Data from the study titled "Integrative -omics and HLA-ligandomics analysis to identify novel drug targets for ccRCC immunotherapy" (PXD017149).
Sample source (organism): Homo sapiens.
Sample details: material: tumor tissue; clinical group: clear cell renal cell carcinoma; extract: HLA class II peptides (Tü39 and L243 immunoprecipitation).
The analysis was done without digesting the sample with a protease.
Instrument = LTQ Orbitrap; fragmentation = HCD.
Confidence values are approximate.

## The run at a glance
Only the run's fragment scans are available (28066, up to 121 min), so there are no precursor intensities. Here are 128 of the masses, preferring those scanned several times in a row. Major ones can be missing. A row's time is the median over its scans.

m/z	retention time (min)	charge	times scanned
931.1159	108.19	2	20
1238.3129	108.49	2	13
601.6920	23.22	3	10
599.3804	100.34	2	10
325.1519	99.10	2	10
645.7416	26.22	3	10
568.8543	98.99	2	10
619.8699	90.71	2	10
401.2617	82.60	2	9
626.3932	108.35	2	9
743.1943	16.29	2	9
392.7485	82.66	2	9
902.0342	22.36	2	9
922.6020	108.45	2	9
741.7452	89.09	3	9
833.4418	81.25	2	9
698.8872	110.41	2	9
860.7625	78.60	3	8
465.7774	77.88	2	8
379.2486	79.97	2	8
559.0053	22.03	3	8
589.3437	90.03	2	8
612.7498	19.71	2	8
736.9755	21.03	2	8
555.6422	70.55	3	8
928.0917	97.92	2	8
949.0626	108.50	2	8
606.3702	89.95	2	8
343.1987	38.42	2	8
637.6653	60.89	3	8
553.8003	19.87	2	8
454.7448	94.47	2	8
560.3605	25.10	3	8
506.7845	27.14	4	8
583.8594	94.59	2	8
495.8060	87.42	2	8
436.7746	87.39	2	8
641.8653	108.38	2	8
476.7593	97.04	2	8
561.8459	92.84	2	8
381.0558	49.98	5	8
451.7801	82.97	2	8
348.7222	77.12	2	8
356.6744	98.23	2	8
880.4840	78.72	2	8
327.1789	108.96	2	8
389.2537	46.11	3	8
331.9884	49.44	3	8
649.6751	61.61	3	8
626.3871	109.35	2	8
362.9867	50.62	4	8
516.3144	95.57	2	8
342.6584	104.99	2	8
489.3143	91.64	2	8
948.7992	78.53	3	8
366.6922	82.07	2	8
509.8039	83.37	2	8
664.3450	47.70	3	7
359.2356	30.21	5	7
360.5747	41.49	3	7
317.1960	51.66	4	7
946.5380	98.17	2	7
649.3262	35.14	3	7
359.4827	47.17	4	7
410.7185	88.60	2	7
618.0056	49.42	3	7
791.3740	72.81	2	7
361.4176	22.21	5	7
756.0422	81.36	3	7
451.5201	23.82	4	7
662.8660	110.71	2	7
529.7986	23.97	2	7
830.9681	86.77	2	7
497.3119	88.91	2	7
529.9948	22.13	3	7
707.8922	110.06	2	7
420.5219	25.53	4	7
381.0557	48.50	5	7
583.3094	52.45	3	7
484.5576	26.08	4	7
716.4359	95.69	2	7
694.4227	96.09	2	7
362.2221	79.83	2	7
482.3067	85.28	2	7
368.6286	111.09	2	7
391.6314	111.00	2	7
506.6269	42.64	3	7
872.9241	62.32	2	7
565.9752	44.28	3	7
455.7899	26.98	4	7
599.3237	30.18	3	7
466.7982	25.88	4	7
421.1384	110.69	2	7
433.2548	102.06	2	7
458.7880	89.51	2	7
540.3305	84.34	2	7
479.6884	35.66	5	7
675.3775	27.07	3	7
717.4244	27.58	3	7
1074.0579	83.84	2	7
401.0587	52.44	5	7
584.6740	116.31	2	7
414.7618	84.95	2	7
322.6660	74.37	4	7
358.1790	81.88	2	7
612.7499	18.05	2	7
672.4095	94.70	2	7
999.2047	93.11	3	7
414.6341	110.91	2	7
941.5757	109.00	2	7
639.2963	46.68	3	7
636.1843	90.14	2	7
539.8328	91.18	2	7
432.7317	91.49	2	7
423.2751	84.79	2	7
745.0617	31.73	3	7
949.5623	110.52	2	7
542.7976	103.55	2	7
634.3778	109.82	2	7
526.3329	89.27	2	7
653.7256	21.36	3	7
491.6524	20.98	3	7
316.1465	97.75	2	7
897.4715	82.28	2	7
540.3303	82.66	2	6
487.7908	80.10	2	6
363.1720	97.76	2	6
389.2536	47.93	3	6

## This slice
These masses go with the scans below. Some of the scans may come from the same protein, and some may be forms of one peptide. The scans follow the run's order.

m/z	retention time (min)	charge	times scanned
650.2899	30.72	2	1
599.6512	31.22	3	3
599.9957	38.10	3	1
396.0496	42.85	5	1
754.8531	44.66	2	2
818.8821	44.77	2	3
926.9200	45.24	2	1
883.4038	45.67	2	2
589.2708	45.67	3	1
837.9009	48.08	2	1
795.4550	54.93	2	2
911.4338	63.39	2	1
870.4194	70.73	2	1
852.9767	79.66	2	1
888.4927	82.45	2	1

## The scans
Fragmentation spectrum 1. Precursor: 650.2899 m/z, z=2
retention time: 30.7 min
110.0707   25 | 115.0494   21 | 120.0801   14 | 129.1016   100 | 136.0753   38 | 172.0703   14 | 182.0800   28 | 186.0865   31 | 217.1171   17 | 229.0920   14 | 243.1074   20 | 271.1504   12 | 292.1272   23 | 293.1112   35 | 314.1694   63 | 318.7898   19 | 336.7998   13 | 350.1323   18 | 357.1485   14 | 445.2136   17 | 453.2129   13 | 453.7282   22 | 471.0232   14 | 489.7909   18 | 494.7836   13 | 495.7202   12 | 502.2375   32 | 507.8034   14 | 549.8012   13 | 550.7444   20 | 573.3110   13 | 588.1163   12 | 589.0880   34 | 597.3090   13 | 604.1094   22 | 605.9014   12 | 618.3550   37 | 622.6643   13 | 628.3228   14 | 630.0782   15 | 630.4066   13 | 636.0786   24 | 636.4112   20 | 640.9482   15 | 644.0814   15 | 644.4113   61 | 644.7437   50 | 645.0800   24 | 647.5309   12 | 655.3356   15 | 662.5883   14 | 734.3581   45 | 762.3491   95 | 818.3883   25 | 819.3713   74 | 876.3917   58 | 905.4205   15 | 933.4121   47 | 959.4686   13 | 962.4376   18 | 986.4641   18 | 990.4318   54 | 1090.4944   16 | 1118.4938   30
Leading candidate: GGRSSGPYGGGGQY
Posterior probability: 99%
Source protein: Heterogeneous nuclear ribonucleoprotein A1 (HNRNPA1, P09651) (or a close relative)
Peak identities:
110.0707   25 <?> | 115.0494   21 <b2> | 120.0801   14 <?> | 129.1016   100 <?> | 136.0753   38 <imm Y> | 172.0703   14 <int(GGG)> | 182.0800   28 <y1> | 186.0865   31 <?> | 217.1171   17 <?> | 229.0920   14 <int(GGGG)> | 243.1074   20 <int(GGQ)> | 271.1504   12 <b3> | 292.1272   23 <y2-H2O> | 293.1112   35 <y2-NH3> | 314.1694   63 <?> | 318.7898   19 <?> | 336.7998   13 <?> | 350.1323   18 <y3-NH3> | 357.1485   14 <?> | 445.2136   17 <b5> | 453.2129   13 <?> | 453.7282   22 <?> | 471.0232   14 <?> | 489.7909   18 <?> | 494.7836   13 <?> | 495.7202   12 <b12^2> | 502.2375   32 <b6> | 507.8034   14 <?> | 549.8012   13 <?> | 550.7444   20 <b13-H2O^2> | 573.3110   13 <?> | 588.1163   12 <?> | 589.0880   34 <?> | 597.3090   13 <?> | 604.1094   22 <?> | 605.9014   12 <?> | 618.3550   37 <?> | 622.6643   13 <?> | 628.3228   14 <?> | 630.0782   15 <?> | 630.4066   13 <?> | 636.0786   24 <?> | 636.4112   20 <?> | 640.9482   15 <?> | 644.0814   15 <?> | 644.4113   61 <?> | 644.7437   50 <?> | 645.0800   24 <?> | 647.5309   12 <?> | 655.3356   15 <?> | 662.5883   14 <?> | 734.3581   45 <a8> | 762.3491   95 <b8> | 818.3883   25 <?> | 819.3713   74 <b9> | 876.3917   58 <b10> | 905.4205   15 <a11> | 933.4121   47 <b11> | 959.4686   13 <?> | 962.4376   18 <a12> | 986.4641   18 <?> | 990.4318   54 <b12> | 1090.4944   16 <a13> | 1118.4938   30 <b13>

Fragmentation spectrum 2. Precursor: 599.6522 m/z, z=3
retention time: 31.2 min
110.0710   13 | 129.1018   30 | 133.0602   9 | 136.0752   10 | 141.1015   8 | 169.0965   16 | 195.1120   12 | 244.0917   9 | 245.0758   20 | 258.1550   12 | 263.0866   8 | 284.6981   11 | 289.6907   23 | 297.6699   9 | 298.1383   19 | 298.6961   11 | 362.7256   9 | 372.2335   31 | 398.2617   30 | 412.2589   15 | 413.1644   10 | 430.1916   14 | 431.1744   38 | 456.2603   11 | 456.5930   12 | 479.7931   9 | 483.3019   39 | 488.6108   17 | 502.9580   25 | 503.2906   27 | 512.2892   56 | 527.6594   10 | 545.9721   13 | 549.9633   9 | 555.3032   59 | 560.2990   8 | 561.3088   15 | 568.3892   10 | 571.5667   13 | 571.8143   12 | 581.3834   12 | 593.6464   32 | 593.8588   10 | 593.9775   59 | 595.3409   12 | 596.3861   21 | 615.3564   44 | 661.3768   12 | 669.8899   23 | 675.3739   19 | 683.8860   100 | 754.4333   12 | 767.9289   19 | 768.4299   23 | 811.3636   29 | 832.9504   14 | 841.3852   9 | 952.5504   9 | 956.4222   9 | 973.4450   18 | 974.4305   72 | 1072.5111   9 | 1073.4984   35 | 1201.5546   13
Leading candidate: LQLAAVQVKGEENDVPS
Posterior probability: 60%
Source protein: Uncharacterized protein C16orf96 (C16orf96, A6NNT2), if the peptide is right
Peak identities:
110.0710   13 <?> | 129.1018   30 <?> | 133.0602   9 <?> | 136.0752   10 <?> | 141.1015   8 <?> | 169.0965   16 <?> | 195.1120   12 <?> | 244.0917   9 <?> | 245.0758   20 <?> | 258.1550   12 <?> | 263.0866   8 <?> | 284.6981   11 <?> | 289.6907   23 <?> | 297.6699   9 <?> | 298.1383   19 <?> | 298.6961   11 <?> | 362.7256   9 <?> | 372.2335   31 <?> | 398.2617   30 <?> | 412.2589   15 <?> | 413.1644   10 <?> | 430.1916   14 <?> | 431.1744   38 <?> | 456.2603   11 <?> | 456.5930   12 <?> | 479.7931   9 <?> | 483.3019   39 <?> | 488.6108   17 <?> | 502.9580   25 <?> | 503.2906   27 <?> | 512.2892   56 <?> | 527.6594   10 <?> | 545.9721   13 <?> | 549.9633   9 <?> | 555.3032   59 <?> | 560.2990   8 <?> | 561.3088   15 <?> | 568.3892   10 <?> | 571.5667   13 <?> | 571.8143   12 <?> | 581.3834   12 <?> | 593.6464   32 <prec-H2O^3> | 593.8588   10 <?> | 593.9775   59 <prec-NH3^3> | 595.3409   12 <?> | 596.3861   21 <b6> | 615.3564   44 <?> | 661.3768   12 <?> | 669.8899   23 <?> | 675.3739   19 <?> | 683.8860   100 <?> | 754.4333   12 <?> | 767.9289   19 <?> | 768.4299   23 <?> | 811.3636   29 <?> | 832.9504   14 <?> | 841.3852   9 <?> | 952.5504   9 <?> | 956.4222   9 <y9-H2O> | 973.4450   18 <?> | 974.4305   72 <y9> | 1072.5111   9 <?> | 1073.4984   35 <y10> | 1201.5546   13 <y11>
Probable co-eluting peptide: RTPKIQVYSRHPAEN [z=3] - y1 133.0602, b2 258.1550, y4 430.1916, b4 483.3019, y8 973.4450, y9 1072.5111

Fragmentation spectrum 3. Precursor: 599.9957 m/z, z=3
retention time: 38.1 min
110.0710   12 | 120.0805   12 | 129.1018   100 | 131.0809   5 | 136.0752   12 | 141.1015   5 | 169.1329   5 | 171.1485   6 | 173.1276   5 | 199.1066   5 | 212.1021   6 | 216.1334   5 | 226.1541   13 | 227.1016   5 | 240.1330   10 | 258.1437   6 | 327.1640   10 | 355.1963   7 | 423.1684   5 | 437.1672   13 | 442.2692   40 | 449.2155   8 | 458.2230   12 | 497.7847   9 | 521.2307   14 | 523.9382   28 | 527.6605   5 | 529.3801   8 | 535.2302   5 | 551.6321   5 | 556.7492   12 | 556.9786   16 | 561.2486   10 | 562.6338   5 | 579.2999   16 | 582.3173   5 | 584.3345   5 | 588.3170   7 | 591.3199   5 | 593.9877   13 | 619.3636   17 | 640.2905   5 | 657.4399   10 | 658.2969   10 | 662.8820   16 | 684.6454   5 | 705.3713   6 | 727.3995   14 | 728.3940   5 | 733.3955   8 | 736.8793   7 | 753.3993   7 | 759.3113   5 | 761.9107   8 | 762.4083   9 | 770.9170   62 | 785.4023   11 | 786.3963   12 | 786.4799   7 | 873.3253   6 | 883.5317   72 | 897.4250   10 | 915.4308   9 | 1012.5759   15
Leading candidate: [Acetyl]-SKSESPKEPEQLRKL
Posterior probability: 99%
Source protein: Heterogeneous nuclear ribonucleoprotein A1 (HNRNPA1, P09651) (or a close relative)
Peak identities:
110.0710   12 <?> | 120.0805   12 <?> | 129.1018   100 <?> | 131.0809   5 <?> | 136.0752   12 <?> | 141.1015   5 <?> | 169.1329   5 <?> | 171.1485   6 <?> | 173.1276   5 <?> | 199.1066   5 <int(EP-CO)> | 212.1021   6 <?> | 216.1334   5 <int(KS)> | 226.1541   13 <int(PK)> | 227.1016   5 <int(EP)> | 240.1330   10 <b2-H2O> | 258.1437   6 <b2> | 327.1640   10 <b3-H2O> | 355.1963   7 <int(PKE)> | 423.1684   5 <?> | 437.1672   13 <?> | 442.2692   40 <y7^2> | 449.2155   8 <b8-H2O^2> | 458.2230   12 <b8^2> | 497.7847   9 <y8-H2O^2> | 521.2307   14 <?> | 523.9382   28 <?> | 527.6605   5 <?> | 529.3801   8 <y4> | 535.2302   5 <?> | 551.6321   5 <?> | 556.7492   12 <?> | 556.9786   16 <y14^3> | 561.2486   10 <b5> | 562.6338   5 <?> | 579.2999   16 <?> | 582.3173   5 <?> | 584.3345   5 <?> | 588.3170   7 <?> | 591.3199   5 <?> | 593.9877   13 <prec-H2O^3> | 619.3636   17 <y10^2> | 640.2905   5 <b6-H2O> | 657.4399   10 <y5> | 658.2969   10 <b6> | 662.8820   16 <y11^2> | 684.6454   5 <?> | 705.3713   6 <?> | 727.3995   14 <y12^2> | 728.3940   5 <?> | 733.3955   8 <?> | 736.8793   7 <?> | 753.3993   7 <?> | 759.3113   5 <?> | 761.9107   8 <y13-H2O^2> | 762.4083   9 <y13-NH3^2> | 770.9170   62 <y13^2> | 785.4023   11 <?> | 786.3963   12 <b7> | 786.4799   7 <y6> | 873.3253   6 <?> | 883.5317   72 <y7> | 897.4250   10 <b8-H2O> | 915.4308   9 <b8> | 1012.5759   15 <y8>

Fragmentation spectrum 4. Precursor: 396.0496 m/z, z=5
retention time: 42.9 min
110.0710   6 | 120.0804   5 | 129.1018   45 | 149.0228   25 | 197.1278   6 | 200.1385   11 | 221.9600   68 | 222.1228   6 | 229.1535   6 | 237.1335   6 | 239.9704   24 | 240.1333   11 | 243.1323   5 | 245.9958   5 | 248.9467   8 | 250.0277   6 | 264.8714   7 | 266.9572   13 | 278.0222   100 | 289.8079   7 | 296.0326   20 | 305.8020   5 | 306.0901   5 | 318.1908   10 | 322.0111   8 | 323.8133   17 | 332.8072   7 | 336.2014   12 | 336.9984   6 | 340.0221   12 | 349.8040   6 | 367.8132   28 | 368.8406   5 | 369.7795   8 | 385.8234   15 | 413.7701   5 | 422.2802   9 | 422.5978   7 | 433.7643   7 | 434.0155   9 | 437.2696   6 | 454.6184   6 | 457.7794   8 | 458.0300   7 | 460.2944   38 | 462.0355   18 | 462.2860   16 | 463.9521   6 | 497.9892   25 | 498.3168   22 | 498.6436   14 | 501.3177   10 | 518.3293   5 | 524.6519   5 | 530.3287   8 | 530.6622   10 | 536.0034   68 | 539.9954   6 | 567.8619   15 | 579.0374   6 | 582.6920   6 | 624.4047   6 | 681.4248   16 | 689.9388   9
Leading candidate: LEKNINIVRKRLNRPL
Posterior probability: 90%
Source protein: Aconitate hydratase, mitochondrial (ACO2, Q99798)
Peak identities:
110.0710   6 <?> | 120.0804   5 <?> | 129.1018   45 <?> | 149.0228   25 <?> | 197.1278   6 <?> | 200.1385   11 <?> | 221.9600   68 <?> | 222.1228   6 <?> | 229.1535   6 <y2> | 237.1335   6 <?> | 239.9704   24 <?> | 240.1333   11 <?> | 243.1323   5 <b2> | 245.9958   5 <?> | 248.9467   8 <?> | 250.0277   6 <?> | 264.8714   7 <?> | 266.9572   13 <?> | 278.0222   100 <?> | 289.8079   7 <?> | 296.0326   20 <?> | 305.8020   5 <?> | 306.0901   5 <?> | 318.1908   10 <?> | 322.0111   8 <?> | 323.8133   17 <?> | 332.8072   7 <?> | 336.2014   12 <?> | 336.9984   6 <?> | 340.0221   12 <?> | 349.8040   6 <?> | 367.8132   28 <?> | 368.8406   5 <?> | 369.7795   8 <?> | 385.8234   15 <?> | 413.7701   5 <?> | 422.2802   9 <y10^3> | 422.5978   7 <?> | 433.7643   7 <?> | 434.0155   9 <?> | 437.2696   6 <?> | 454.6184   6 <?> | 457.7794   8 <?> | 458.0300   7 <?> | 460.2944   38 <y11^3> | 462.0355   18 <?> | 462.2860   16 <?> | 463.9521   6 <?> | 497.9892   25 <y12^3> | 498.3168   22 <?> | 498.6436   14 <?> | 501.3177   10 <?> | 518.3293   5 <y8-NH3^2> | 524.6519   5 <?> | 530.3287   8 <?> | 530.6622   10 <?> | 536.0034   68 <y13^3> | 539.9954   6 <?> | 567.8619   15 <y9-NH3^2> | 579.0374   6 <?> | 582.6920   6 <?> | 624.4047   6 <y10-NH3^2> | 681.4248   16 <y11-NH3^2> | 689.9388   9 <y11^2>

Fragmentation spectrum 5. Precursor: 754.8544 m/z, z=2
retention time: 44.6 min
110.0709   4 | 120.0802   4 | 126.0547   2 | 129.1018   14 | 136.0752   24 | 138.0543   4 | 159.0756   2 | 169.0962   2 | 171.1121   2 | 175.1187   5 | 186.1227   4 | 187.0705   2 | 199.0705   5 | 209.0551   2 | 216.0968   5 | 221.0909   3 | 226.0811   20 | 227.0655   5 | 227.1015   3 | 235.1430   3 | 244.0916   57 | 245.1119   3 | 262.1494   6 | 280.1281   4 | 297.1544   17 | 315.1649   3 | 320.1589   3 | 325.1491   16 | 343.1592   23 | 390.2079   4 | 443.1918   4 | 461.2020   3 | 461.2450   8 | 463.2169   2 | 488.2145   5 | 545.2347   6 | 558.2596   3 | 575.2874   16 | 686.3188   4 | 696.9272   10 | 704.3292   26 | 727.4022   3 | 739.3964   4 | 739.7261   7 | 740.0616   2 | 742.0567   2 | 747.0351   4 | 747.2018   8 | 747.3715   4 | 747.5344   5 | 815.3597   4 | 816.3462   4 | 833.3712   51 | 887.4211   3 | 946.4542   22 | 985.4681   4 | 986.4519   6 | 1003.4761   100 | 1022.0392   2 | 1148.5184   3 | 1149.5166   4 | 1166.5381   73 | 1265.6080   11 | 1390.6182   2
Leading candidate: ENVYGLEENAQSR
Posterior probability: 99%
Source protein: GTPase IMAP family member 1 (GIMAP1, Q8WWP7)
Peak identities:
110.0709   4 <?> | 120.0802   4 <?> | 126.0547   2 <?> | 129.1018   14 <?> | 136.0752   24 <imm Y> | 138.0543   4 <?> | 159.0756   2 <?> | 169.0962   2 <?> | 171.1121   2 <int(GL)> | 175.1187   5 <y1> | 186.1227   4 <?> | 187.0705   2 <?> | 199.0705   5 <?> | 209.0551   2 <?> | 216.0968   5 <a2> | 221.0909   3 <int(YG)> | 226.0811   20 <b2-H2O> | 227.0655   5 <b2-NH3> | 227.1015   3 <?> | 235.1430   3 <?> | 244.0916   57 <b2> | 245.1119   3 <?> | 262.1494   6 <y2> | 280.1281   4 <?> | 297.1544   17 <?> | 315.1649   3 <a3> | 320.1589   3 <int(VYG)> | 325.1491   16 <b3-H2O> | 343.1592   23 <b3> | 390.2079   4 <y3> | 443.1918   4 <?> | 461.2020   3 <?> | 461.2450   8 <y4> | 463.2169   2 <int(YGLE)> | 488.2145   5 <b4-H2O> | 545.2347   6 <b5-H2O> | 558.2596   3 <y5-NH3> | 575.2874   16 <y5> | 686.3188   4 <y6-H2O> | 696.9272   10 <?> | 704.3292   26 <y6> | 727.4022   3 <?> | 739.3964   4 <?> | 739.7261   7 <?> | 740.0616   2 <?> | 742.0567   2 <?> | 747.0351   4 <?> | 747.2018   8 <?> | 747.3715   4 <?> | 747.5344   5 <?> | 815.3597   4 <y7-H2O> | 816.3462   4 <y7-NH3> | 833.3712   51 <y7> | 887.4211   3 <?> | 946.4542   22 <y8> | 985.4681   4 <y9-H2O> | 986.4519   6 <y9-NH3> | 1003.4761   100 <y9> | 1022.0392   2 <?> | 1148.5184   3 <y10-H2O> | 1149.5166   4 <y10-NH3> | 1166.5381   73 <y10> | 1265.6080   11 <y11> | 1390.6182   2 <?>

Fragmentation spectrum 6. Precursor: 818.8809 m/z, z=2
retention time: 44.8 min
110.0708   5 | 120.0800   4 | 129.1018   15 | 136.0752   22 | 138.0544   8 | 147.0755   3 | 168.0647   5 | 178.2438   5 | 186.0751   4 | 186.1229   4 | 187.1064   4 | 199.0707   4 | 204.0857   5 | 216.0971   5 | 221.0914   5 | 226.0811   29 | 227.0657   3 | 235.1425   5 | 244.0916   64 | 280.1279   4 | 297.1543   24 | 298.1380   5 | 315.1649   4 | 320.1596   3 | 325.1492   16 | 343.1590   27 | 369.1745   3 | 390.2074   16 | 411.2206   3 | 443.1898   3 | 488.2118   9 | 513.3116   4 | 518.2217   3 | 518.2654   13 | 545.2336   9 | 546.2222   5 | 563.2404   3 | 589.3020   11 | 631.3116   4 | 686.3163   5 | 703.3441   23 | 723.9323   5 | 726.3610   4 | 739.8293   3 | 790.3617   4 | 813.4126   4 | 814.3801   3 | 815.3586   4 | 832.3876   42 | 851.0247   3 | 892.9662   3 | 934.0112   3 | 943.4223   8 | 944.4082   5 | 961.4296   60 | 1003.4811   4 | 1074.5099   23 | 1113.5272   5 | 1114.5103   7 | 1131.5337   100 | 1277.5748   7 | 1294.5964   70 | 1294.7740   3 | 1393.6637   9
Against scan 5, the neutral mass is about 128.05 Da heavier. Shared peaks include that scan's b2 and b3. Shifted by that mass: that scan's y2 to 390.2074 (y3 here), y3 to 518.2654 (y4 here), y4 to 589.3020 (y5 here), y5 to 703.3441 (y6 here), y6 to 832.3876 (y7 here).
Leading candidate: ENVYGLEENAQSRQ
Posterior probability: 99%
Source protein: GTPase IMAP family member 1 (GIMAP1, Q8WWP7)
Peak identities:
110.0708   5 <?> | 120.0800   4 <?> | 129.1018   15 <?> | 136.0752   22 <imm Y> | 138.0544   8 <?> | 147.0755   3 <y1> | 168.0647   5 <?> | 178.2438   5 <?> | 186.0751   4 <?> | 186.1229   4 <?> | 187.1064   4 <?> | 199.0707   4 <?> | 204.0857   5 <?> | 216.0971   5 <a2> | 221.0914   5 <int(YG)> | 226.0811   29 <b2-H2O> | 227.0657   3 <b2-NH3> | 235.1425   5 <?> | 244.0916   64 <b2> | 280.1279   4 <?> | 297.1543   24 <?> | 298.1380   5 <?> | 315.1649   4 <a3> | 320.1596   3 <int(VYG)> | 325.1492   16 <b3-H2O> | 343.1590   27 <b3> | 369.1745   3 <?> | 390.2074   16 <y3> | 411.2206   3 <?> | 443.1898   3 <?> | 488.2118   9 <b4-H2O> | 513.3116   4 <?> | 518.2217   3 <?> | 518.2654   13 <y4> | 545.2336   9 <b5-H2O> | 546.2222   5 <b5-NH3> | 563.2404   3 <b5> | 589.3020   11 <y5> | 631.3116   4 <?> | 686.3163   5 <y6-NH3> | 703.3441   23 <y6> | 723.9323   5 <?> | 726.3610   4 <?> | 739.8293   3 <?> | 790.3617   4 <?> | 813.4126   4 <?> | 814.3801   3 <y7-H2O> | 815.3586   4 <y7-NH3> | 832.3876   42 <y7> | 851.0247   3 <?> | 892.9662   3 <?> | 934.0112   3 <?> | 943.4223   8 <y8-H2O> | 944.4082   5 <y8-NH3> | 961.4296   60 <y8> | 1003.4811   4 <?> | 1074.5099   23 <y9> | 1113.5272   5 <y10-H2O> | 1114.5103   7 <y10-NH3> | 1131.5337   100 <y10> | 1277.5748   7 <y11-NH3> | 1294.5964   70 <y11> | 1294.7740   3 <?> | 1393.6637   9 <y12>

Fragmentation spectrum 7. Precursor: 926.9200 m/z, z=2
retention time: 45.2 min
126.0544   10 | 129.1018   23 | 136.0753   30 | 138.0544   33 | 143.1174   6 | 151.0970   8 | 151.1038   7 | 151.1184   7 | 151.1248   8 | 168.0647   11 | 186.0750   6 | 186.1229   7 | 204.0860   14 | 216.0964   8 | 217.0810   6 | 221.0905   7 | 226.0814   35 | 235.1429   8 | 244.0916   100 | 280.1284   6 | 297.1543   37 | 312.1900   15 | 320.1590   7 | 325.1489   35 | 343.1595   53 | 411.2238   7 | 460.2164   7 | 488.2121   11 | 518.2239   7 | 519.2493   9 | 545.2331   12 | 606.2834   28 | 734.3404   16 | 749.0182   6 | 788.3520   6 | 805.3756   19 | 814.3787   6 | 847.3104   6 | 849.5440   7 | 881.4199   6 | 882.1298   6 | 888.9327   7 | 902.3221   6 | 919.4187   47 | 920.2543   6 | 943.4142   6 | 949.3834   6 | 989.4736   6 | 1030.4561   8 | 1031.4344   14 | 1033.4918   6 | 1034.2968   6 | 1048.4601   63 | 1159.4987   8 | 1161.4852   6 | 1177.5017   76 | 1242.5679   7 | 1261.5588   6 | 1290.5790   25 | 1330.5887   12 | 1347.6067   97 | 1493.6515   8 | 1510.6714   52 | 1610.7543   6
Relative to scan 6, this peptide measures about 216.08 Da heavier. Shared peaks include scan 6's b2 and b3. Moved by the same mass: that scan's y3 to 606.2834 (y5 here), y4 to 734.3404 (y6 here), y6 to 919.4187 (y8 here), y8 to 1177.5017 (y10 here), y9 to 1290.5790 (y11 here).
Leading candidate: ENVYGLEENAQSRQES
Posterior probability: 99%
Source protein: GTPase IMAP family member 1 (GIMAP1, Q8WWP7)
Peak identities:
126.0544   10 <?> | 129.1018   23 <?> | 136.0753   30 <imm Y> | 138.0544   33 <?> | 143.1174   6 <?> | 151.0970   8 <?> | 151.1038   7 <?> | 151.1184   7 <?> | 151.1248   8 <?> | 168.0647   11 <?> | 186.0750   6 <?> | 186.1229   7 <?> | 204.0860   14 <?> | 216.0964   8 <a2> | 217.0810   6 <y2-H2O> | 221.0905   7 <int(YG)> | 226.0814   35 <b2-H2O> | 235.1429   8 <?> | 244.0916   100 <b2> | 280.1284   6 <?> | 297.1543   37 <?> | 312.1900   15 <?> | 320.1590   7 <int(VYG)> | 325.1489   35 <b3-H2O> | 343.1595   53 <b3> | 411.2238   7 <?> | 460.2164   7 <y8^2> | 488.2121   11 <b4-H2O> | 518.2239   7 <?> | 519.2493   9 <y4> | 545.2331   12 <b5-H2O> | 606.2834   28 <y5> | 734.3404   16 <y6> | 749.0182   6 <?> | 788.3520   6 <?> | 805.3756   19 <b7> | 814.3787   6 <?> | 847.3104   6 <?> | 849.5440   7 <?> | 881.4199   6 <?> | 882.1298   6 <?> | 888.9327   7 <?> | 902.3221   6 <?> | 919.4187   47 <y8> | 920.2543   6 <?> | 943.4142   6 <?> | 949.3834   6 <?> | 989.4736   6 <?> | 1030.4561   8 <?> | 1031.4344   14 <b9-NH3> | 1033.4918   6 <?> | 1034.2968   6 <?> | 1048.4601   63 <b9> | 1159.4987   8 <y10-H2O> | 1161.4852   6 <?> | 1177.5017   76 <y10> | 1242.5679   7 <?> | 1261.5588   6 <?> | 1290.5790   25 <y11> | 1330.5887   12 <y12-NH3> | 1347.6067   97 <y12> | 1493.6515   8 <y13-NH3> | 1510.6714   52 <y13> | 1610.7543   6 <?>

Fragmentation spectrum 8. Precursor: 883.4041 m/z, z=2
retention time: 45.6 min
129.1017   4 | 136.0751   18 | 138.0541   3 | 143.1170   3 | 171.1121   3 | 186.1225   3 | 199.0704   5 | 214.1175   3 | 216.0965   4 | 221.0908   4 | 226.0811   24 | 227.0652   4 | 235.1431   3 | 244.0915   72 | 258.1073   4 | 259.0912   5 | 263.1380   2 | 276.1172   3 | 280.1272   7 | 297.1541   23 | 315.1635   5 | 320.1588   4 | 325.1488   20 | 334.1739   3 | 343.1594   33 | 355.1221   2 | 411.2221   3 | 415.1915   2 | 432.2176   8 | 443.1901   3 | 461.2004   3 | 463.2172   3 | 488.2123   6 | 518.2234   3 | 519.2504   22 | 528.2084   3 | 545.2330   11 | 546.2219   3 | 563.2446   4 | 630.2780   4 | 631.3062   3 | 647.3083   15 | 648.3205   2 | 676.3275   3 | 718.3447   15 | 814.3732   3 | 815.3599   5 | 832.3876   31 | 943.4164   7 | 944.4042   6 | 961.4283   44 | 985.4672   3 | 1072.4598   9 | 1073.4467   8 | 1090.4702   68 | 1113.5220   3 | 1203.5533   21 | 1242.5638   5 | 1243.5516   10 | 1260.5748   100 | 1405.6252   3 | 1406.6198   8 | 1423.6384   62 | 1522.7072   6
Compared with scan 7, the neutral mass is about 87.03 Da lighter. Shared peaks include that scan's b2 and b3. Moved by the same mass: that scan's y4 to 432.2176 (y3 here), y5 to 519.2504 (y4 here), y6 to 647.3083 (y5 here), y8 to 832.3876 (y7 here), y10 to 1090.4702 (y9 here).
Leading candidate: ENVYGLEENAQSRQE
Posterior probability: 99%
Source protein: GTPase IMAP family member 1 (GIMAP1, Q8WWP7)
Peak identities:
129.1017   4 <?> | 136.0751   18 <imm Y> | 138.0541   3 <?> | 143.1170   3 <int(GL-CO)> | 171.1121   3 <int(GL)> | 186.1225   3 <int(NV-CO)> | 199.0704   5 <?> | 214.1175   3 <int(NV)> | 216.0965   4 <a2> | 221.0908   4 <int(YG)> | 226.0811   24 <b2-H2O> | 227.0652   4 <b2-NH3> | 235.1431   3 <int(VY-CO)> | 244.0915   72 <b2> | 258.1073   4 <y2-H2O> | 259.0912   5 <y2-NH3> | 263.1380   2 <int(VY)> | 276.1172   3 <y2> | 280.1272   7 <?> | 297.1541   23 <?> | 315.1635   5 <a3> | 320.1588   4 <int(VYG)> | 325.1488   20 <b3-H2O> | 334.1739   3 <int(YGL)> | 343.1594   33 <b3> | 355.1221   2 <?> | 411.2221   3 <?> | 415.1915   2 <y3-NH3> | 432.2176   8 <y3> | 443.1901   3 <?> | 461.2004   3 <?> | 463.2172   3 <int(YGLE)> | 488.2123   6 <b4-H2O> | 518.2234   3 <?> | 519.2504   22 <y4> | 528.2084   3 <?> | 545.2330   11 <b5-H2O> | 546.2219   3 <b5-NH3> | 563.2446   4 <b5> | 630.2780   4 <y5-NH3> | 631.3062   3 <?> | 647.3083   15 <y5> | 648.3205   2 <?> | 676.3275   3 <b6> | 718.3447   15 <y6> | 814.3732   3 <y7-H2O> | 815.3599   5 <y7-NH3> | 832.3876   31 <y7> | 943.4164   7 <y8-H2O> | 944.4042   6 <y8-NH3> | 961.4283   44 <y8> | 985.4672   3 <?> | 1072.4598   9 <y9-H2O> | 1073.4467   8 <y9-NH3> | 1090.4702   68 <y9> | 1113.5220   3 <?> | 1203.5533   21 <y10> | 1242.5638   5 <y11-H2O> | 1243.5516   10 <y11-NH3> | 1260.5748   100 <y11> | 1405.6252   3 <y12-H2O> | 1406.6198   8 <y12-NH3> | 1423.6384   62 <y12> | 1522.7072   6 <y13>

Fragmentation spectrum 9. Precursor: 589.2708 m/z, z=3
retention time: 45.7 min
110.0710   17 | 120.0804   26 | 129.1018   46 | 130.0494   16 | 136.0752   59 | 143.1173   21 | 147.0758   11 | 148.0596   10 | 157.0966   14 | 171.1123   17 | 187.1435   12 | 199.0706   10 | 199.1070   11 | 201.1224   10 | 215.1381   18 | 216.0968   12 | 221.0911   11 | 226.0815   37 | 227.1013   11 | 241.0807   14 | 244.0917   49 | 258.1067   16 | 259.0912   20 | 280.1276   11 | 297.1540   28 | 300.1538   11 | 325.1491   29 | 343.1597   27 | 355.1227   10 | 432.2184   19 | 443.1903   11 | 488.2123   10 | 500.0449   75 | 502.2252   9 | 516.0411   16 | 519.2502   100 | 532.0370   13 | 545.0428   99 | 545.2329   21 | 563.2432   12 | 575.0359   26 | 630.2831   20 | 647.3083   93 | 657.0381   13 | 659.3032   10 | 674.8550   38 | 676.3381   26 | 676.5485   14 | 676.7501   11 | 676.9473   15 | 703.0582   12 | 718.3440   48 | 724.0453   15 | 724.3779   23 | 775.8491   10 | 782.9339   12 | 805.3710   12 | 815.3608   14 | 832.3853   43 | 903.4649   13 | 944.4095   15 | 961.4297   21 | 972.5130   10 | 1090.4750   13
The same neutral mass as scan 8, at another charge and at about the same time. Recurring here: that scan's b5, y3, y4, y5, y6, y7, y8 and y9.
Leading candidate: ENVYGLEENAQSRQE
Posterior probability: 99%
Source protein: GTPase IMAP family member 1 (GIMAP1, Q8WWP7)
Peak identities:
110.0710   17 <?> | 120.0804   26 <?> | 129.1018   46 <?> | 130.0494   16 <y1-H2O> | 136.0752   59 <imm Y> | 143.1173   21 <int(GL-CO)> | 147.0758   11 <?> | 148.0596   10 <y1> | 157.0966   14 <?> | 171.1123   17 <int(GL)> | 187.1435   12 <?> | 199.0706   10 <?> | 199.1070   11 <?> | 201.1224   10 <?> | 215.1381   18 <?> | 216.0968   12 <a2> | 221.0911   11 <int(YG)> | 226.0815   37 <b2-H2O> | 227.1013   11 <?> | 241.0807   14 <?> | 244.0917   49 <b2> | 258.1067   16 <y2-H2O> | 259.0912   20 <y2-NH3> | 280.1276   11 <?> | 297.1540   28 <?> | 300.1538   11 <int(GLE)> | 325.1491   29 <b3-H2O> | 343.1597   27 <b3> | 355.1227   10 <?> | 432.2184   19 <y3> | 443.1903   11 <int(ENAQ)> | 488.2123   10 <b4-H2O> | 500.0449   75 <?> | 502.2252   9 <y4-NH3> | 516.0411   16 <?> | 519.2502   100 <y4> | 532.0370   13 <?> | 545.0428   99 <?> | 545.2329   21 <b5-H2O> | 563.2432   12 <b5> | 575.0359   26 <?> | 630.2831   20 <y5-NH3> | 647.3083   93 <y5> | 657.0381   13 <?> | 659.3032   10 <b6-NH3> | 674.8550   38 <?> | 676.3381   26 <?> | 676.5485   14 <?> | 676.7501   11 <?> | 676.9473   15 <?> | 703.0582   12 <?> | 718.3440   48 <y6> | 724.0453   15 <?> | 724.3779   23 <?> | 775.8491   10 <?> | 782.9339   12 <?> | 805.3710   12 <b7> | 815.3608   14 <y7-NH3> | 832.3853   43 <y7> | 903.4649   13 <?> | 944.4095   15 <y8-NH3> | 961.4297   21 <y8> | 972.5130   10 <?> | 1090.4750   13 <y9>

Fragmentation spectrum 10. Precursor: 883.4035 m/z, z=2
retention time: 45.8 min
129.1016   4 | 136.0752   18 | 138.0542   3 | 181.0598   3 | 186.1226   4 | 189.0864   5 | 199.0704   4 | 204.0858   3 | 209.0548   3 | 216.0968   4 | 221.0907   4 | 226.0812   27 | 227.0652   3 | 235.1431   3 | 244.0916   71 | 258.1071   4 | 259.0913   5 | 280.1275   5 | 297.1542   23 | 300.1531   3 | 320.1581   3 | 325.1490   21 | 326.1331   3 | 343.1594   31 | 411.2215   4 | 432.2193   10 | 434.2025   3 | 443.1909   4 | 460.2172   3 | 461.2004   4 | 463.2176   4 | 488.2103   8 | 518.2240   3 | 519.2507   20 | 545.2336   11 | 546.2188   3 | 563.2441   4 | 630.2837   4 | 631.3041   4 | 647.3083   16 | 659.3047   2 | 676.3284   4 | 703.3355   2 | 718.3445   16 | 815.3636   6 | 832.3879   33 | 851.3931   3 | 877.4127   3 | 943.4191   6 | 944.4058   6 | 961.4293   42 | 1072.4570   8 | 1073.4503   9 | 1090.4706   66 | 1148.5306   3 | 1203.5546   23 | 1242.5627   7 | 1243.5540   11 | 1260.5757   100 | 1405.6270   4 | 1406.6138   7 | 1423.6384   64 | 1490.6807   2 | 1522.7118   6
Same precursor as scan 8 and at about the same time. Recurring here: scan 8's y6, y7, y8, y9, y10, y11, y12 and y13.
Leading candidate: ENVYGLEENAQSRQE
Posterior probability: 99%
Source protein: GTPase IMAP family member 1 (GIMAP1, Q8WWP7)
Peak identities:
129.1016   4 <?> | 136.0752   18 <imm Y> | 138.0542   3 <?> | 181.0598   3 <?> | 186.1226   4 <?> | 189.0864   5 <?> | 199.0704   4 <?> | 204.0858   3 <?> | 209.0548   3 <?> | 216.0968   4 <a2> | 221.0907   4 <int(YG)> | 226.0812   27 <b2-H2O> | 227.0652   3 <b2-NH3> | 235.1431   3 <?> | 244.0916   71 <b2> | 258.1071   4 <y2-H2O> | 259.0913   5 <y2-NH3> | 280.1275   5 <?> | 297.1542   23 <?> | 300.1531   3 <int(GLE)> | 320.1581   3 <int(VYG)> | 325.1490   21 <b3-H2O> | 326.1331   3 <b3-NH3> | 343.1594   31 <b3> | 411.2215   4 <?> | 432.2193   10 <y3> | 434.2025   3 <int(NVYG)> | 443.1909   4 <?> | 460.2172   3 <?> | 461.2004   4 <?> | 463.2176   4 <int(YGLE)> | 488.2103   8 <b4-H2O> | 518.2240   3 <?> | 519.2507   20 <y4> | 545.2336   11 <b5-H2O> | 546.2188   3 <b5-NH3> | 563.2441   4 <b5> | 630.2837   4 <y5-NH3> | 631.3041   4 <?> | 647.3083   16 <y5> | 659.3047   2 <b6-NH3> | 676.3284   4 <b6> | 703.3355   2 <?> | 718.3445   16 <y6> | 815.3636   6 <y7-NH3> | 832.3879   33 <y7> | 851.3931   3 <?> | 877.4127   3 <?> | 943.4191   6 <y8-H2O> | 944.4058   6 <y8-NH3> | 961.4293   42 <y8> | 1072.4570   8 <y9-H2O> | 1073.4503   9 <y9-NH3> | 1090.4706   66 <y9> | 1148.5306   3 <?> | 1203.5546   23 <y10> | 1242.5627   7 <y11-H2O> | 1243.5540   11 <y11-NH3> | 1260.5757   100 <y11> | 1405.6270   4 <y12-H2O> | 1406.6138   7 <y12-NH3> | 1423.6384   64 <y12> | 1490.6807   2 <b13> | 1522.7118   6 <y13>

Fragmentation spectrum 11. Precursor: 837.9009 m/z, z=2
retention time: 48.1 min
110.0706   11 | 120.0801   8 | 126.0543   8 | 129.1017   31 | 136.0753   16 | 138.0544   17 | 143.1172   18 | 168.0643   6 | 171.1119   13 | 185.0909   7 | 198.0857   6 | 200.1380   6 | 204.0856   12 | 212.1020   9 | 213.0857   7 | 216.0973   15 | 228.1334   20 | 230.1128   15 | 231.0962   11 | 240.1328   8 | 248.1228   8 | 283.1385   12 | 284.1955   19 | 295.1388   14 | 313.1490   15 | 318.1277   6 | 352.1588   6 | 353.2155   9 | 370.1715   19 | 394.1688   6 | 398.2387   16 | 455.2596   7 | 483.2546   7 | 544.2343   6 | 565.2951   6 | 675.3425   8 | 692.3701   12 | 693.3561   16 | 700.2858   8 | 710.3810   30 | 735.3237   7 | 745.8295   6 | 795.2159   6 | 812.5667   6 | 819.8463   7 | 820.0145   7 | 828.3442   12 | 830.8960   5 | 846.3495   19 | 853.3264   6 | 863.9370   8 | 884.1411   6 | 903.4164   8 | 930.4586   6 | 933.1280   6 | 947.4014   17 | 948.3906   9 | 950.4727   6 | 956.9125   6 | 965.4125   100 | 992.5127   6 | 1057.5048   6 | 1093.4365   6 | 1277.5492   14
Leading candidate: GILNPSQPGQSSSSSQT
Posterior probability: 90%
Source protein: Corneodesmosin (CDSN, Q15517), a common contaminant
Peak identities:
110.0706   11 <?> | 120.0801   8 <?> | 126.0543   8 <?> | 129.1017   31 <?> | 136.0753   16 <?> | 138.0544   17 <?> | 143.1172   18 <a2> | 168.0643   6 <?> | 171.1119   13 <b2> | 185.0909   7 <int(PS)> | 198.0857   6 <int(SQ-H2O)> | 200.1380   6 <int(LN-CO)> | 204.0856   12 <?> | 212.1020   9 <int(NP)> | 213.0857   7 <?> | 216.0973   15 <int(SQ)> | 228.1334   20 <int(LN)> | 230.1128   15 <y2-H2O> | 231.0962   11 <y2-NH3> | 240.1328   8 <?> | 248.1228   8 <y2> | 283.1385   12 <int(QPG)> | 284.1955   19 <b3> | 295.1388   14 <int(PSQ-H2O)> | 313.1490   15 <int(PSQ)> | 318.1277   6 <y3-NH3> | 352.1588   6 <?> | 353.2155   9 <?> | 370.1715   19 <int(SQPG)> | 394.1688   6 <?> | 398.2387   16 <b4> | 455.2596   7 <?> | 483.2546   7 <?> | 544.2343   6 <int(PGQSSS)> | 565.2951   6 <b6-NH3> | 675.3425   8 <?> | 692.3701   12 <b7-H2O> | 693.3561   16 <b7-NH3> | 700.2858   8 <?> | 710.3810   30 <b7> | 735.3237   7 <?> | 745.8295   6 <?> | 795.2159   6 <?> | 812.5667   6 <?> | 819.8463   7 <?> | 820.0145   7 <?> | 828.3442   12 <?> | 830.8960   5 <?> | 846.3495   19 <?> | 853.3264   6 <?> | 863.9370   8 <?> | 884.1411   6 <?> | 903.4164   8 <?> | 930.4586   6 <?> | 933.1280   6 <?> | 947.4014   17 <y10-H2O> | 948.3906   9 <y10-NH3> | 950.4727   6 <?> | 956.9125   6 <?> | 965.4125   100 <y10> | 992.5127   6 <b10> | 1057.5048   6 <?> | 1093.4365   6 <?> | 1277.5492   14 <y13>

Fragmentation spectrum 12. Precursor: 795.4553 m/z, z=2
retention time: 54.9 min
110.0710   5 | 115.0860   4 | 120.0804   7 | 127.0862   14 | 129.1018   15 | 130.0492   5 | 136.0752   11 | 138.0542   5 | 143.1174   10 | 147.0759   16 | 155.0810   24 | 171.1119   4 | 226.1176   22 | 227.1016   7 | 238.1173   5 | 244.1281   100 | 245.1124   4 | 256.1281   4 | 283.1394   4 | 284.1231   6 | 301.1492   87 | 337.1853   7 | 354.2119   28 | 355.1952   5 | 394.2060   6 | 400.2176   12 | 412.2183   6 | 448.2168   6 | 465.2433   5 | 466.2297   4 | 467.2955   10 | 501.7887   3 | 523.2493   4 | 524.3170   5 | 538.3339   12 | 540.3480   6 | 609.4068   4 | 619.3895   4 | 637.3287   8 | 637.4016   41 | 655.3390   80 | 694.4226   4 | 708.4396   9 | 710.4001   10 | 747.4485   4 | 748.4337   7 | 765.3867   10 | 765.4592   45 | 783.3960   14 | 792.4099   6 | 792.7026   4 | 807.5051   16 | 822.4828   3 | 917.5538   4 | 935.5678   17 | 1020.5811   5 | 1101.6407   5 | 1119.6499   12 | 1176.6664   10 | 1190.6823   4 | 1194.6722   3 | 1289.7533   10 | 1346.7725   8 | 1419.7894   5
Leading candidate: GIPQKIAVQPGTVGPQ
Posterior probability: 99%
Source protein: Collagen alpha-2(IV) chain (COL4A2, P08572)
Peak identities:
110.0710   5 <?> | 115.0860   4 <?> | 120.0804   7 <?> | 127.0862   14 <int(PG-CO)> | 129.1018   15 <?> | 130.0492   5 <y1-NH3> | 136.0752   11 <?> | 138.0542   5 <?> | 143.1174   10 <a2> | 147.0759   16 <y1> | 155.0810   24 <int(PG)> | 171.1119   4 <b2> | 226.1176   22 <y2-H2O> | 227.1016   7 <y2-NH3> | 238.1173   5 <int(PGT-H2O)> | 244.1281   100 <y2> | 245.1124   4 <?> | 256.1281   4 <int(PGT)> | 283.1394   4 <y3-H2O> | 284.1231   6 <y3-NH3> | 301.1492   87 <y3> | 337.1853   7 <?> | 354.2119   28 <int(PQK)> | 355.1952   5 <int(PGTV)> | 394.2060   6 <?> | 400.2176   12 <y4> | 412.2183   6 <int(PGTVG)> | 448.2168   6 <?> | 465.2433   5 <?> | 466.2297   4 <?> | 467.2955   10 <int(IPQK)> | 501.7887   3 <?> | 523.2493   4 <?> | 524.3170   5 <b5> | 538.3339   12 <int(PQKIA)> | 540.3480   6 <?> | 609.4068   4 <a6> | 619.3895   4 <b6-H2O> | 637.3287   8 <y7-H2O> | 637.4016   41 <b6> | 655.3390   80 <y7> | 694.4226   4 <?> | 708.4396   9 <b7> | 710.4001   10 <y14^2> | 747.4485   4 <?> | 748.4337   7 <?> | 765.3867   10 <y8-H2O> | 765.4592   45 <?> | 783.3960   14 <y8> | 792.4099   6 <?> | 792.7026   4 <?> | 807.5051   16 <b8> | 822.4828   3 <?> | 917.5538   4 <b9-H2O> | 935.5678   17 <b9> | 1020.5811   5 <?> | 1101.6407   5 <?> | 1119.6499   12 <?> | 1176.6664   10 <y12-H2O> | 1190.6823   4 <b12> | 1194.6722   3 <y12> | 1289.7533   10 <b13> | 1346.7725   8 <b14> | 1419.7894   5 <y14>

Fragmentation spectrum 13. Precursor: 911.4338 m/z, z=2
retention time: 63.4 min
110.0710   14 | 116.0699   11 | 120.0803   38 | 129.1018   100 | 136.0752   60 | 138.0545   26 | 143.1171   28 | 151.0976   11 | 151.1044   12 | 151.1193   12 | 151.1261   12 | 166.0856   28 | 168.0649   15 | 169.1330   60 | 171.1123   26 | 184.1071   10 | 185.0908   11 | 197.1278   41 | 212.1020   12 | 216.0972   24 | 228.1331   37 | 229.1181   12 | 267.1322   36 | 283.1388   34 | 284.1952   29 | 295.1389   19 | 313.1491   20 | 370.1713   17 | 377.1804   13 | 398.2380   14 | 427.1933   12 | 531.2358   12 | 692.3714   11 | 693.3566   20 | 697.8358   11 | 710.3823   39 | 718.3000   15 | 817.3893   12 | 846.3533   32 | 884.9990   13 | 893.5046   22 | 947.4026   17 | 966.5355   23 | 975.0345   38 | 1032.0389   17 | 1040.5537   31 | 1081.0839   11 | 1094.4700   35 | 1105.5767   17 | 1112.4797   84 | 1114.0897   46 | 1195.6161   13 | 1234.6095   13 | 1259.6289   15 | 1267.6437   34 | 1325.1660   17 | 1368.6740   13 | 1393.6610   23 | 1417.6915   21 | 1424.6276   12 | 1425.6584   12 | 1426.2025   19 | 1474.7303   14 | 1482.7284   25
Compared with scan 11, the neutral mass is about 147.07 Da heavier. The peaks in common include scan 11's b2, b3, b4 and b7. Shifted by that mass: that scan's y10 to 1112.4797 (y11 here), y13 to 1424.6276 (y14 here).
Leading candidate: GILNPSQPGQSSSSSQTF
Posterior probability: 90%
Source protein: Corneodesmosin (CDSN, Q15517), a common contaminant
Peak identities:
110.0710   14 <?> | 116.0699   11 <?> | 120.0803   38 <imm F> | 129.1018   100 <?> | 136.0752   60 <?> | 138.0545   26 <?> | 143.1171   28 <a2> | 151.0976   11 <?> | 151.1044   12 <?> | 151.1193   12 <?> | 151.1261   12 <?> | 166.0856   28 <y1> | 168.0649   15 <?> | 169.1330   60 <?> | 171.1123   26 <b2> | 184.1071   10 <?> | 185.0908   11 <?> | 197.1278   41 <?> | 212.1020   12 <?> | 216.0972   24 <?> | 228.1331   37 <?> | 229.1181   12 <?> | 267.1322   36 <y2> | 283.1388   34 <int(QPG)> | 284.1952   29 <b3> | 295.1389   19 <int(PSQ-H2O)> | 313.1491   20 <int(PSQ)> | 370.1713   17 <int(SQPG)> | 377.1804   13 <y3-H2O> | 398.2380   14 <b4> | 427.1933   12 <int(NPSQ)> | 531.2358   12 <?> | 692.3714   11 <b7-H2O> | 693.3566   20 <b7-NH3> | 697.8358   11 <?> | 710.3823   39 <b7> | 718.3000   15 <?> | 817.3893   12 <?> | 846.3533   32 <?> | 884.9990   13 <?> | 893.5046   22 <?> | 947.4026   17 <?> | 966.5355   23 <?> | 975.0345   38 <?> | 1032.0389   17 <?> | 1040.5537   31 <?> | 1081.0839   11 <?> | 1094.4700   35 <y11-H2O> | 1105.5767   17 <?> | 1112.4797   84 <y11> | 1114.0897   46 <?> | 1195.6161   13 <?> | 1234.6095   13 <?> | 1259.6289   15 <?> | 1267.6437   34 <?> | 1325.1660   17 <?> | 1368.6740   13 <?> | 1393.6610   23 <?> | 1417.6915   21 <?> | 1424.6276   12 <y14> | 1425.6584   12 <?> | 1426.2025   19 <?> | 1474.7303   14 <?> | 1482.7284   25 <?>

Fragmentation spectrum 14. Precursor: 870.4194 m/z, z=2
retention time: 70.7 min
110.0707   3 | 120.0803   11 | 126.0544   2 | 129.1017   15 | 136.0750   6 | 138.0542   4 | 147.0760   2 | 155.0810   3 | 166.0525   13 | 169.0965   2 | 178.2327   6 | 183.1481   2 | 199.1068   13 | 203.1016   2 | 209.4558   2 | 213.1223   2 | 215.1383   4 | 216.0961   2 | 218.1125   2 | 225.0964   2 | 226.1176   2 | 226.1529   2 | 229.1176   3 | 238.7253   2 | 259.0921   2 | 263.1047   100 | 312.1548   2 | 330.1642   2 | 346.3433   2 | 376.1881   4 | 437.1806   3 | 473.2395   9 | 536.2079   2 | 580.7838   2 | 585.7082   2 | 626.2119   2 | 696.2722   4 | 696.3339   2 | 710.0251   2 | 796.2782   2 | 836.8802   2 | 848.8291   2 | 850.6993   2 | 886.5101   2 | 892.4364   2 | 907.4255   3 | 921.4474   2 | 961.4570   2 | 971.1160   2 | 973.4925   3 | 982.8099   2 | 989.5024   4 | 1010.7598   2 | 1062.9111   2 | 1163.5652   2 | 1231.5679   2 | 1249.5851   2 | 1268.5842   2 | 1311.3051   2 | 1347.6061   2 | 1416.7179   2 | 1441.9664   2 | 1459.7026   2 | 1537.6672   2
Leading candidate: NDKSYWLSTTAPLPM[Oxidation]
Posterior probability: 90%
Source protein: Collagen alpha-2(IV) chain (COL4A2, P08572) (or a close relative)
Peak identities:
110.0707   3 <?> | 120.0803   11 <?> | 126.0544   2 <?> | 129.1017   15 <?> | 136.0750   6 <imm Y> | 138.0542   4 <?> | 147.0760   2 <?> | 155.0810   3 <?> | 166.0525   13 <y1> | 169.0965   2 <int(AP)> | 178.2327   6 <?> | 183.1481   2 <?> | 199.1068   13 <y2-CH4SO> | 203.1016   2 <int(TT)> | 209.4558   2 <?> | 213.1223   2 <?> | 215.1383   4 <?> | 216.0961   2 <?> | 218.1125   2 <?> | 225.0964   2 <?> | 226.1176   2 <?> | 226.1529   2 <?> | 229.1176   3 <?> | 238.7253   2 <?> | 259.0921   2 <?> | 263.1047   100 <y2> | 312.1548   2 <?> | 330.1642   2 <?> | 346.3433   2 <?> | 376.1881   4 <y3> | 437.1806   3 <int(SYW)> | 473.2395   9 <y4> | 536.2079   2 <?> | 580.7838   2 <?> | 585.7082   2 <?> | 626.2119   2 <?> | 696.2722   4 <?> | 696.3339   2 <?> | 710.0251   2 <?> | 796.2782   2 <?> | 836.8802   2 <?> | 848.8291   2 <?> | 850.6993   2 <?> | 886.5101   2 <?> | 892.4364   2 <?> | 907.4255   3 <b7> | 921.4474   2 <?> | 961.4570   2 <?> | 971.1160   2 <?> | 973.4925   3 <?> | 982.8099   2 <?> | 989.5024   4 <?> | 1010.7598   2 <?> | 1062.9111   2 <?> | 1163.5652   2 <?> | 1231.5679   2 <?> | 1249.5851   2 <b11-H2O> | 1268.5842   2 <?> | 1311.3051   2 <?> | 1347.6061   2 <b12-NH3> | 1416.7179   2 <?> | 1441.9664   2 <?> | 1459.7026   2 <b13-H2O> | 1537.6672   2 <?>

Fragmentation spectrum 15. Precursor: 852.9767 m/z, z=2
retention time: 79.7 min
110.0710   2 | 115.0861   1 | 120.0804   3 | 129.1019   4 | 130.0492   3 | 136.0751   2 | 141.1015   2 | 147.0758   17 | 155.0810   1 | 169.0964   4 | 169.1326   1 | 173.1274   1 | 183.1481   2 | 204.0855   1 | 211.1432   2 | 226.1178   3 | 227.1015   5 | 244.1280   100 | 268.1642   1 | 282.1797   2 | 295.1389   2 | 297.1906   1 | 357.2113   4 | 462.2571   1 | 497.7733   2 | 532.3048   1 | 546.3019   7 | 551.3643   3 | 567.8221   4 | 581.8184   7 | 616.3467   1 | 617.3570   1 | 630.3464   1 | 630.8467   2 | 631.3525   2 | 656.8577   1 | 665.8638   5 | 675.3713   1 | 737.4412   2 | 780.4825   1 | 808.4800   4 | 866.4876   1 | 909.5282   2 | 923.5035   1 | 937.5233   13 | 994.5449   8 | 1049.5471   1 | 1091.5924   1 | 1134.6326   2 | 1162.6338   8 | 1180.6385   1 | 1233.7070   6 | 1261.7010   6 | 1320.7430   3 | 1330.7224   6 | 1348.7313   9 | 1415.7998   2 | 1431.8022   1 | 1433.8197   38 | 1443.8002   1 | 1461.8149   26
Leading candidate: APLLRWAEGPAVSLPQ
Posterior probability: 99%
Source protein: DENN domain-containing protein 11 (DENND11, A4D1U4)
Peak identities:
110.0710   2 <?> | 115.0861   1 <?> | 120.0804   3 <?> | 129.1019   4 <?> | 130.0492   3 <y1-NH3> | 136.0751   2 <?> | 141.1015   2 <a2> | 147.0758   17 <y1> | 155.0810   1 <int(GP)> | 169.0964   4 <b2> | 169.1326   1 <?> | 173.1274   1 <?> | 183.1481   2 <int(PL-CO)> | 204.0855   1 <?> | 211.1432   2 <int(PL)> | 226.1178   3 <y2-H2O> | 227.1015   5 <y2-NH3> | 244.1280   100 <y2> | 268.1642   1 <int(PAV)> | 282.1797   2 <b3> | 295.1389   2 <?> | 297.1906   1 <?> | 357.2113   4 <y3> | 462.2571   1 <?> | 497.7733   2 <b9^2> | 532.3048   1 <?> | 546.3019   7 <b10^2> | 551.3643   3 <b5> | 567.8221   4 <?> | 581.8184   7 <b11^2> | 616.3467   1 <?> | 617.3570   1 <?> | 630.3464   1 <?> | 630.8467   2 <?> | 631.3525   2 <b12^2> | 656.8577   1 <?> | 665.8638   5 <b13-H2O^2> | 675.3713   1 <?> | 737.4412   2 <b6> | 780.4825   1 <a7> | 808.4800   4 <b7> | 866.4876   1 <?> | 909.5282   2 <a8> | 923.5035   1 <?> | 937.5233   13 <b8> | 994.5449   8 <b9> | 1049.5471   1 <?> | 1091.5924   1 <b10> | 1134.6326   2 <a11> | 1162.6338   8 <b11> | 1180.6385   1 <?> | 1233.7070   6 <a12> | 1261.7010   6 <b12> | 1320.7430   3 <a13> | 1330.7224   6 <b13-H2O> | 1348.7313   9 <b13> | 1415.7998   2 <?> | 1431.8022   1 <?> | 1433.8197   38 <a14> | 1443.8002   1 <b14-H2O> | 1461.8149   26 <b14>

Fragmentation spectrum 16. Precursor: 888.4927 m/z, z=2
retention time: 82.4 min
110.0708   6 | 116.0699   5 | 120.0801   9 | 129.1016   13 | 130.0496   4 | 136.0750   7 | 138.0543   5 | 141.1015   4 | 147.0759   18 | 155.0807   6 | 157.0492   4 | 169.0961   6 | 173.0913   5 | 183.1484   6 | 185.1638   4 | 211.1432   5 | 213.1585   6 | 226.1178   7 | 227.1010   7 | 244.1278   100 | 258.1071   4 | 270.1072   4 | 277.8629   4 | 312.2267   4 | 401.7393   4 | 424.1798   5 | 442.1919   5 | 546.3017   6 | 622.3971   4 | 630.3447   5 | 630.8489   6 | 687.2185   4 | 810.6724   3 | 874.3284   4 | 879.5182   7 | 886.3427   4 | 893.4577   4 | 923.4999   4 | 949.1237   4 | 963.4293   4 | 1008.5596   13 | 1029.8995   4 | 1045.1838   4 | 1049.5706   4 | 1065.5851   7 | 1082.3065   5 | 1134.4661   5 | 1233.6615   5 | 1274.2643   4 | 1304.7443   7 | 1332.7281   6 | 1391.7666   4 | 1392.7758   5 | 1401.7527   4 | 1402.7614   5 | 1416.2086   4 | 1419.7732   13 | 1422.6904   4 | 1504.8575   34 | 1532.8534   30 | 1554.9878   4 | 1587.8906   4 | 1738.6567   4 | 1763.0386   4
Against scan 15, the neutral mass is about 71.03 Da heavier. The peaks in common include scan 15's y1 and y2. Moved by the same mass: scan 15's b5 to 622.3971 (b6 here), b7 to 879.5182 (b8 here), b8 to 1008.5596 (b9 here), b9 to 1065.5851 (b10 here), b11 to 1233.6615 (b12 here).
Leading candidate: AAPLLRWAEGPAVSLPQ
Posterior probability: 99%
Source protein: DENN domain-containing protein 11 (DENND11, A4D1U4)
Peak identities:
110.0708   6 <?> | 116.0699   5 <?> | 120.0801   9 <?> | 129.1016   13 <?> | 130.0496   4 <y1-NH3> | 136.0750   7 <?> | 138.0543   5 <?> | 141.1015   4 <int(AP-CO)> | 147.0759   18 <y1> | 155.0807   6 <int(GP)> | 157.0492   4 <?> | 169.0961   6 <int(AP)> | 173.0913   5 <?> | 183.1484   6 <int(PL-CO)> | 185.1638   4 <?> | 211.1432   5 <int(PL)> | 213.1585   6 <?> | 226.1178   7 <y2-H2O> | 227.1010   7 <y2-NH3> | 244.1278   100 <y2> | 258.1071   4 <int(AEG)> | 270.1072   4 <?> | 277.8629   4 <?> | 312.2267   4 <?> | 401.7393   4 <?> | 424.1798   5 <?> | 442.1919   5 <?> | 546.3017   6 <?> | 622.3971   4 <b6> | 630.3447   5 <?> | 630.8489   6 <?> | 687.2185   4 <?> | 810.6724   3 <?> | 874.3284   4 <?> | 879.5182   7 <b8> | 886.3427   4 <?> | 893.4577   4 <?> | 923.4999   4 <?> | 949.1237   4 <?> | 963.4293   4 <?> | 1008.5596   13 <b9> | 1029.8995   4 <?> | 1045.1838   4 <?> | 1049.5706   4 <?> | 1065.5851   7 <b10> | 1082.3065   5 <?> | 1134.4661   5 <?> | 1233.6615   5 <b12> | 1274.2643   4 <?> | 1304.7443   7 <a13> | 1332.7281   6 <b13> | 1391.7666   4 <a14> | 1392.7758   5 <a14 iso1> | 1401.7527   4 <b14-H2O> | 1402.7614   5 <b14-NH3> | 1416.2086   4 <?> | 1419.7732   13 <b14> | 1422.6904   4 <?> | 1504.8575   34 <a15> | 1532.8534   30 <b15> | 1554.9878   4 <?> | 1587.8906   4 <?> | 1738.6567   4 <?> | 1763.0386   4 <?>

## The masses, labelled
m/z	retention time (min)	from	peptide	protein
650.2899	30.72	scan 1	GGRSSGPYGGGGQY	HNRNPA1 (or a close relative)
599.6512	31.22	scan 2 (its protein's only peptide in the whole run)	LQLAAVQVKGEENDVPS (uncertain)	C16orf96, if the peptide is right (rests on one peptide)
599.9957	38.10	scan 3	[Acetyl]-SKSESPKEPEQLRKL	HNRNPA1 (or a close relative)
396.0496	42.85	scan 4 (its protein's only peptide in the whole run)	LEKNINIVRKRLNRPL	ACO2 (rests on one peptide)
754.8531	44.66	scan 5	ENVYGLEENAQSR	GIMAP1
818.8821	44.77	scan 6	ENVYGLEENAQSRQ	GIMAP1
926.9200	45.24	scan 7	ENVYGLEENAQSRQES	GIMAP1
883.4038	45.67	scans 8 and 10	ENVYGLEENAQSRQE	GIMAP1
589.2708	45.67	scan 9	ENVYGLEENAQSRQE	GIMAP1
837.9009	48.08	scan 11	GILNPSQPGQSSSSSQT	CDSN, a contaminant
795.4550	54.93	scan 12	GIPQKIAVQPGTVGPQ	COL4A2
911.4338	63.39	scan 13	GILNPSQPGQSSSSSQTF	CDSN, a contaminant
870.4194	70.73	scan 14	NDKSYWLSTTAPLPM[Oxidation]	COL4A2 (or a close relative)
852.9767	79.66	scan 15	APLLRWAEGPAVSLPQ	DENND11
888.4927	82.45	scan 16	AAPLLRWAEGPAVSLPQ	DENND11

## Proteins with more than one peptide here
- Scans 1 and 3: 2 peptides of Heterogeneous nuclear ribonucleoprotein A1 (HNRNPA1, P09651). These scans cover residues 2-16 and 334-347 of its 372 residues. Each could also come from a close relative.
- Scans 5, 6, 7, 8, 9 and 10: 4 peptides of GTPase IMAP family member 1 (GIMAP1, Q8WWP7). These scans cover residues 11-26 of its 306 residues.
- Scans 11 and 13: 2 peptides of Corneodesmosin (CDSN, Q15517), a common contaminant. These scans cover residues 185-202 of its 529 residues.
- Scans 12 and 14: 2 peptides of Collagen alpha-2(IV) chain (COL4A2, P08572). These scans cover residues 1392-1407 and 1561-1575 of its 1712 residues. 1 of the peptides could also come from a close relative.
- Scans 15 and 16: 2 peptides of DENN domain-containing protein 11 (DENND11, A4D1U4). These scans cover residues 7-23 of its 455 residues.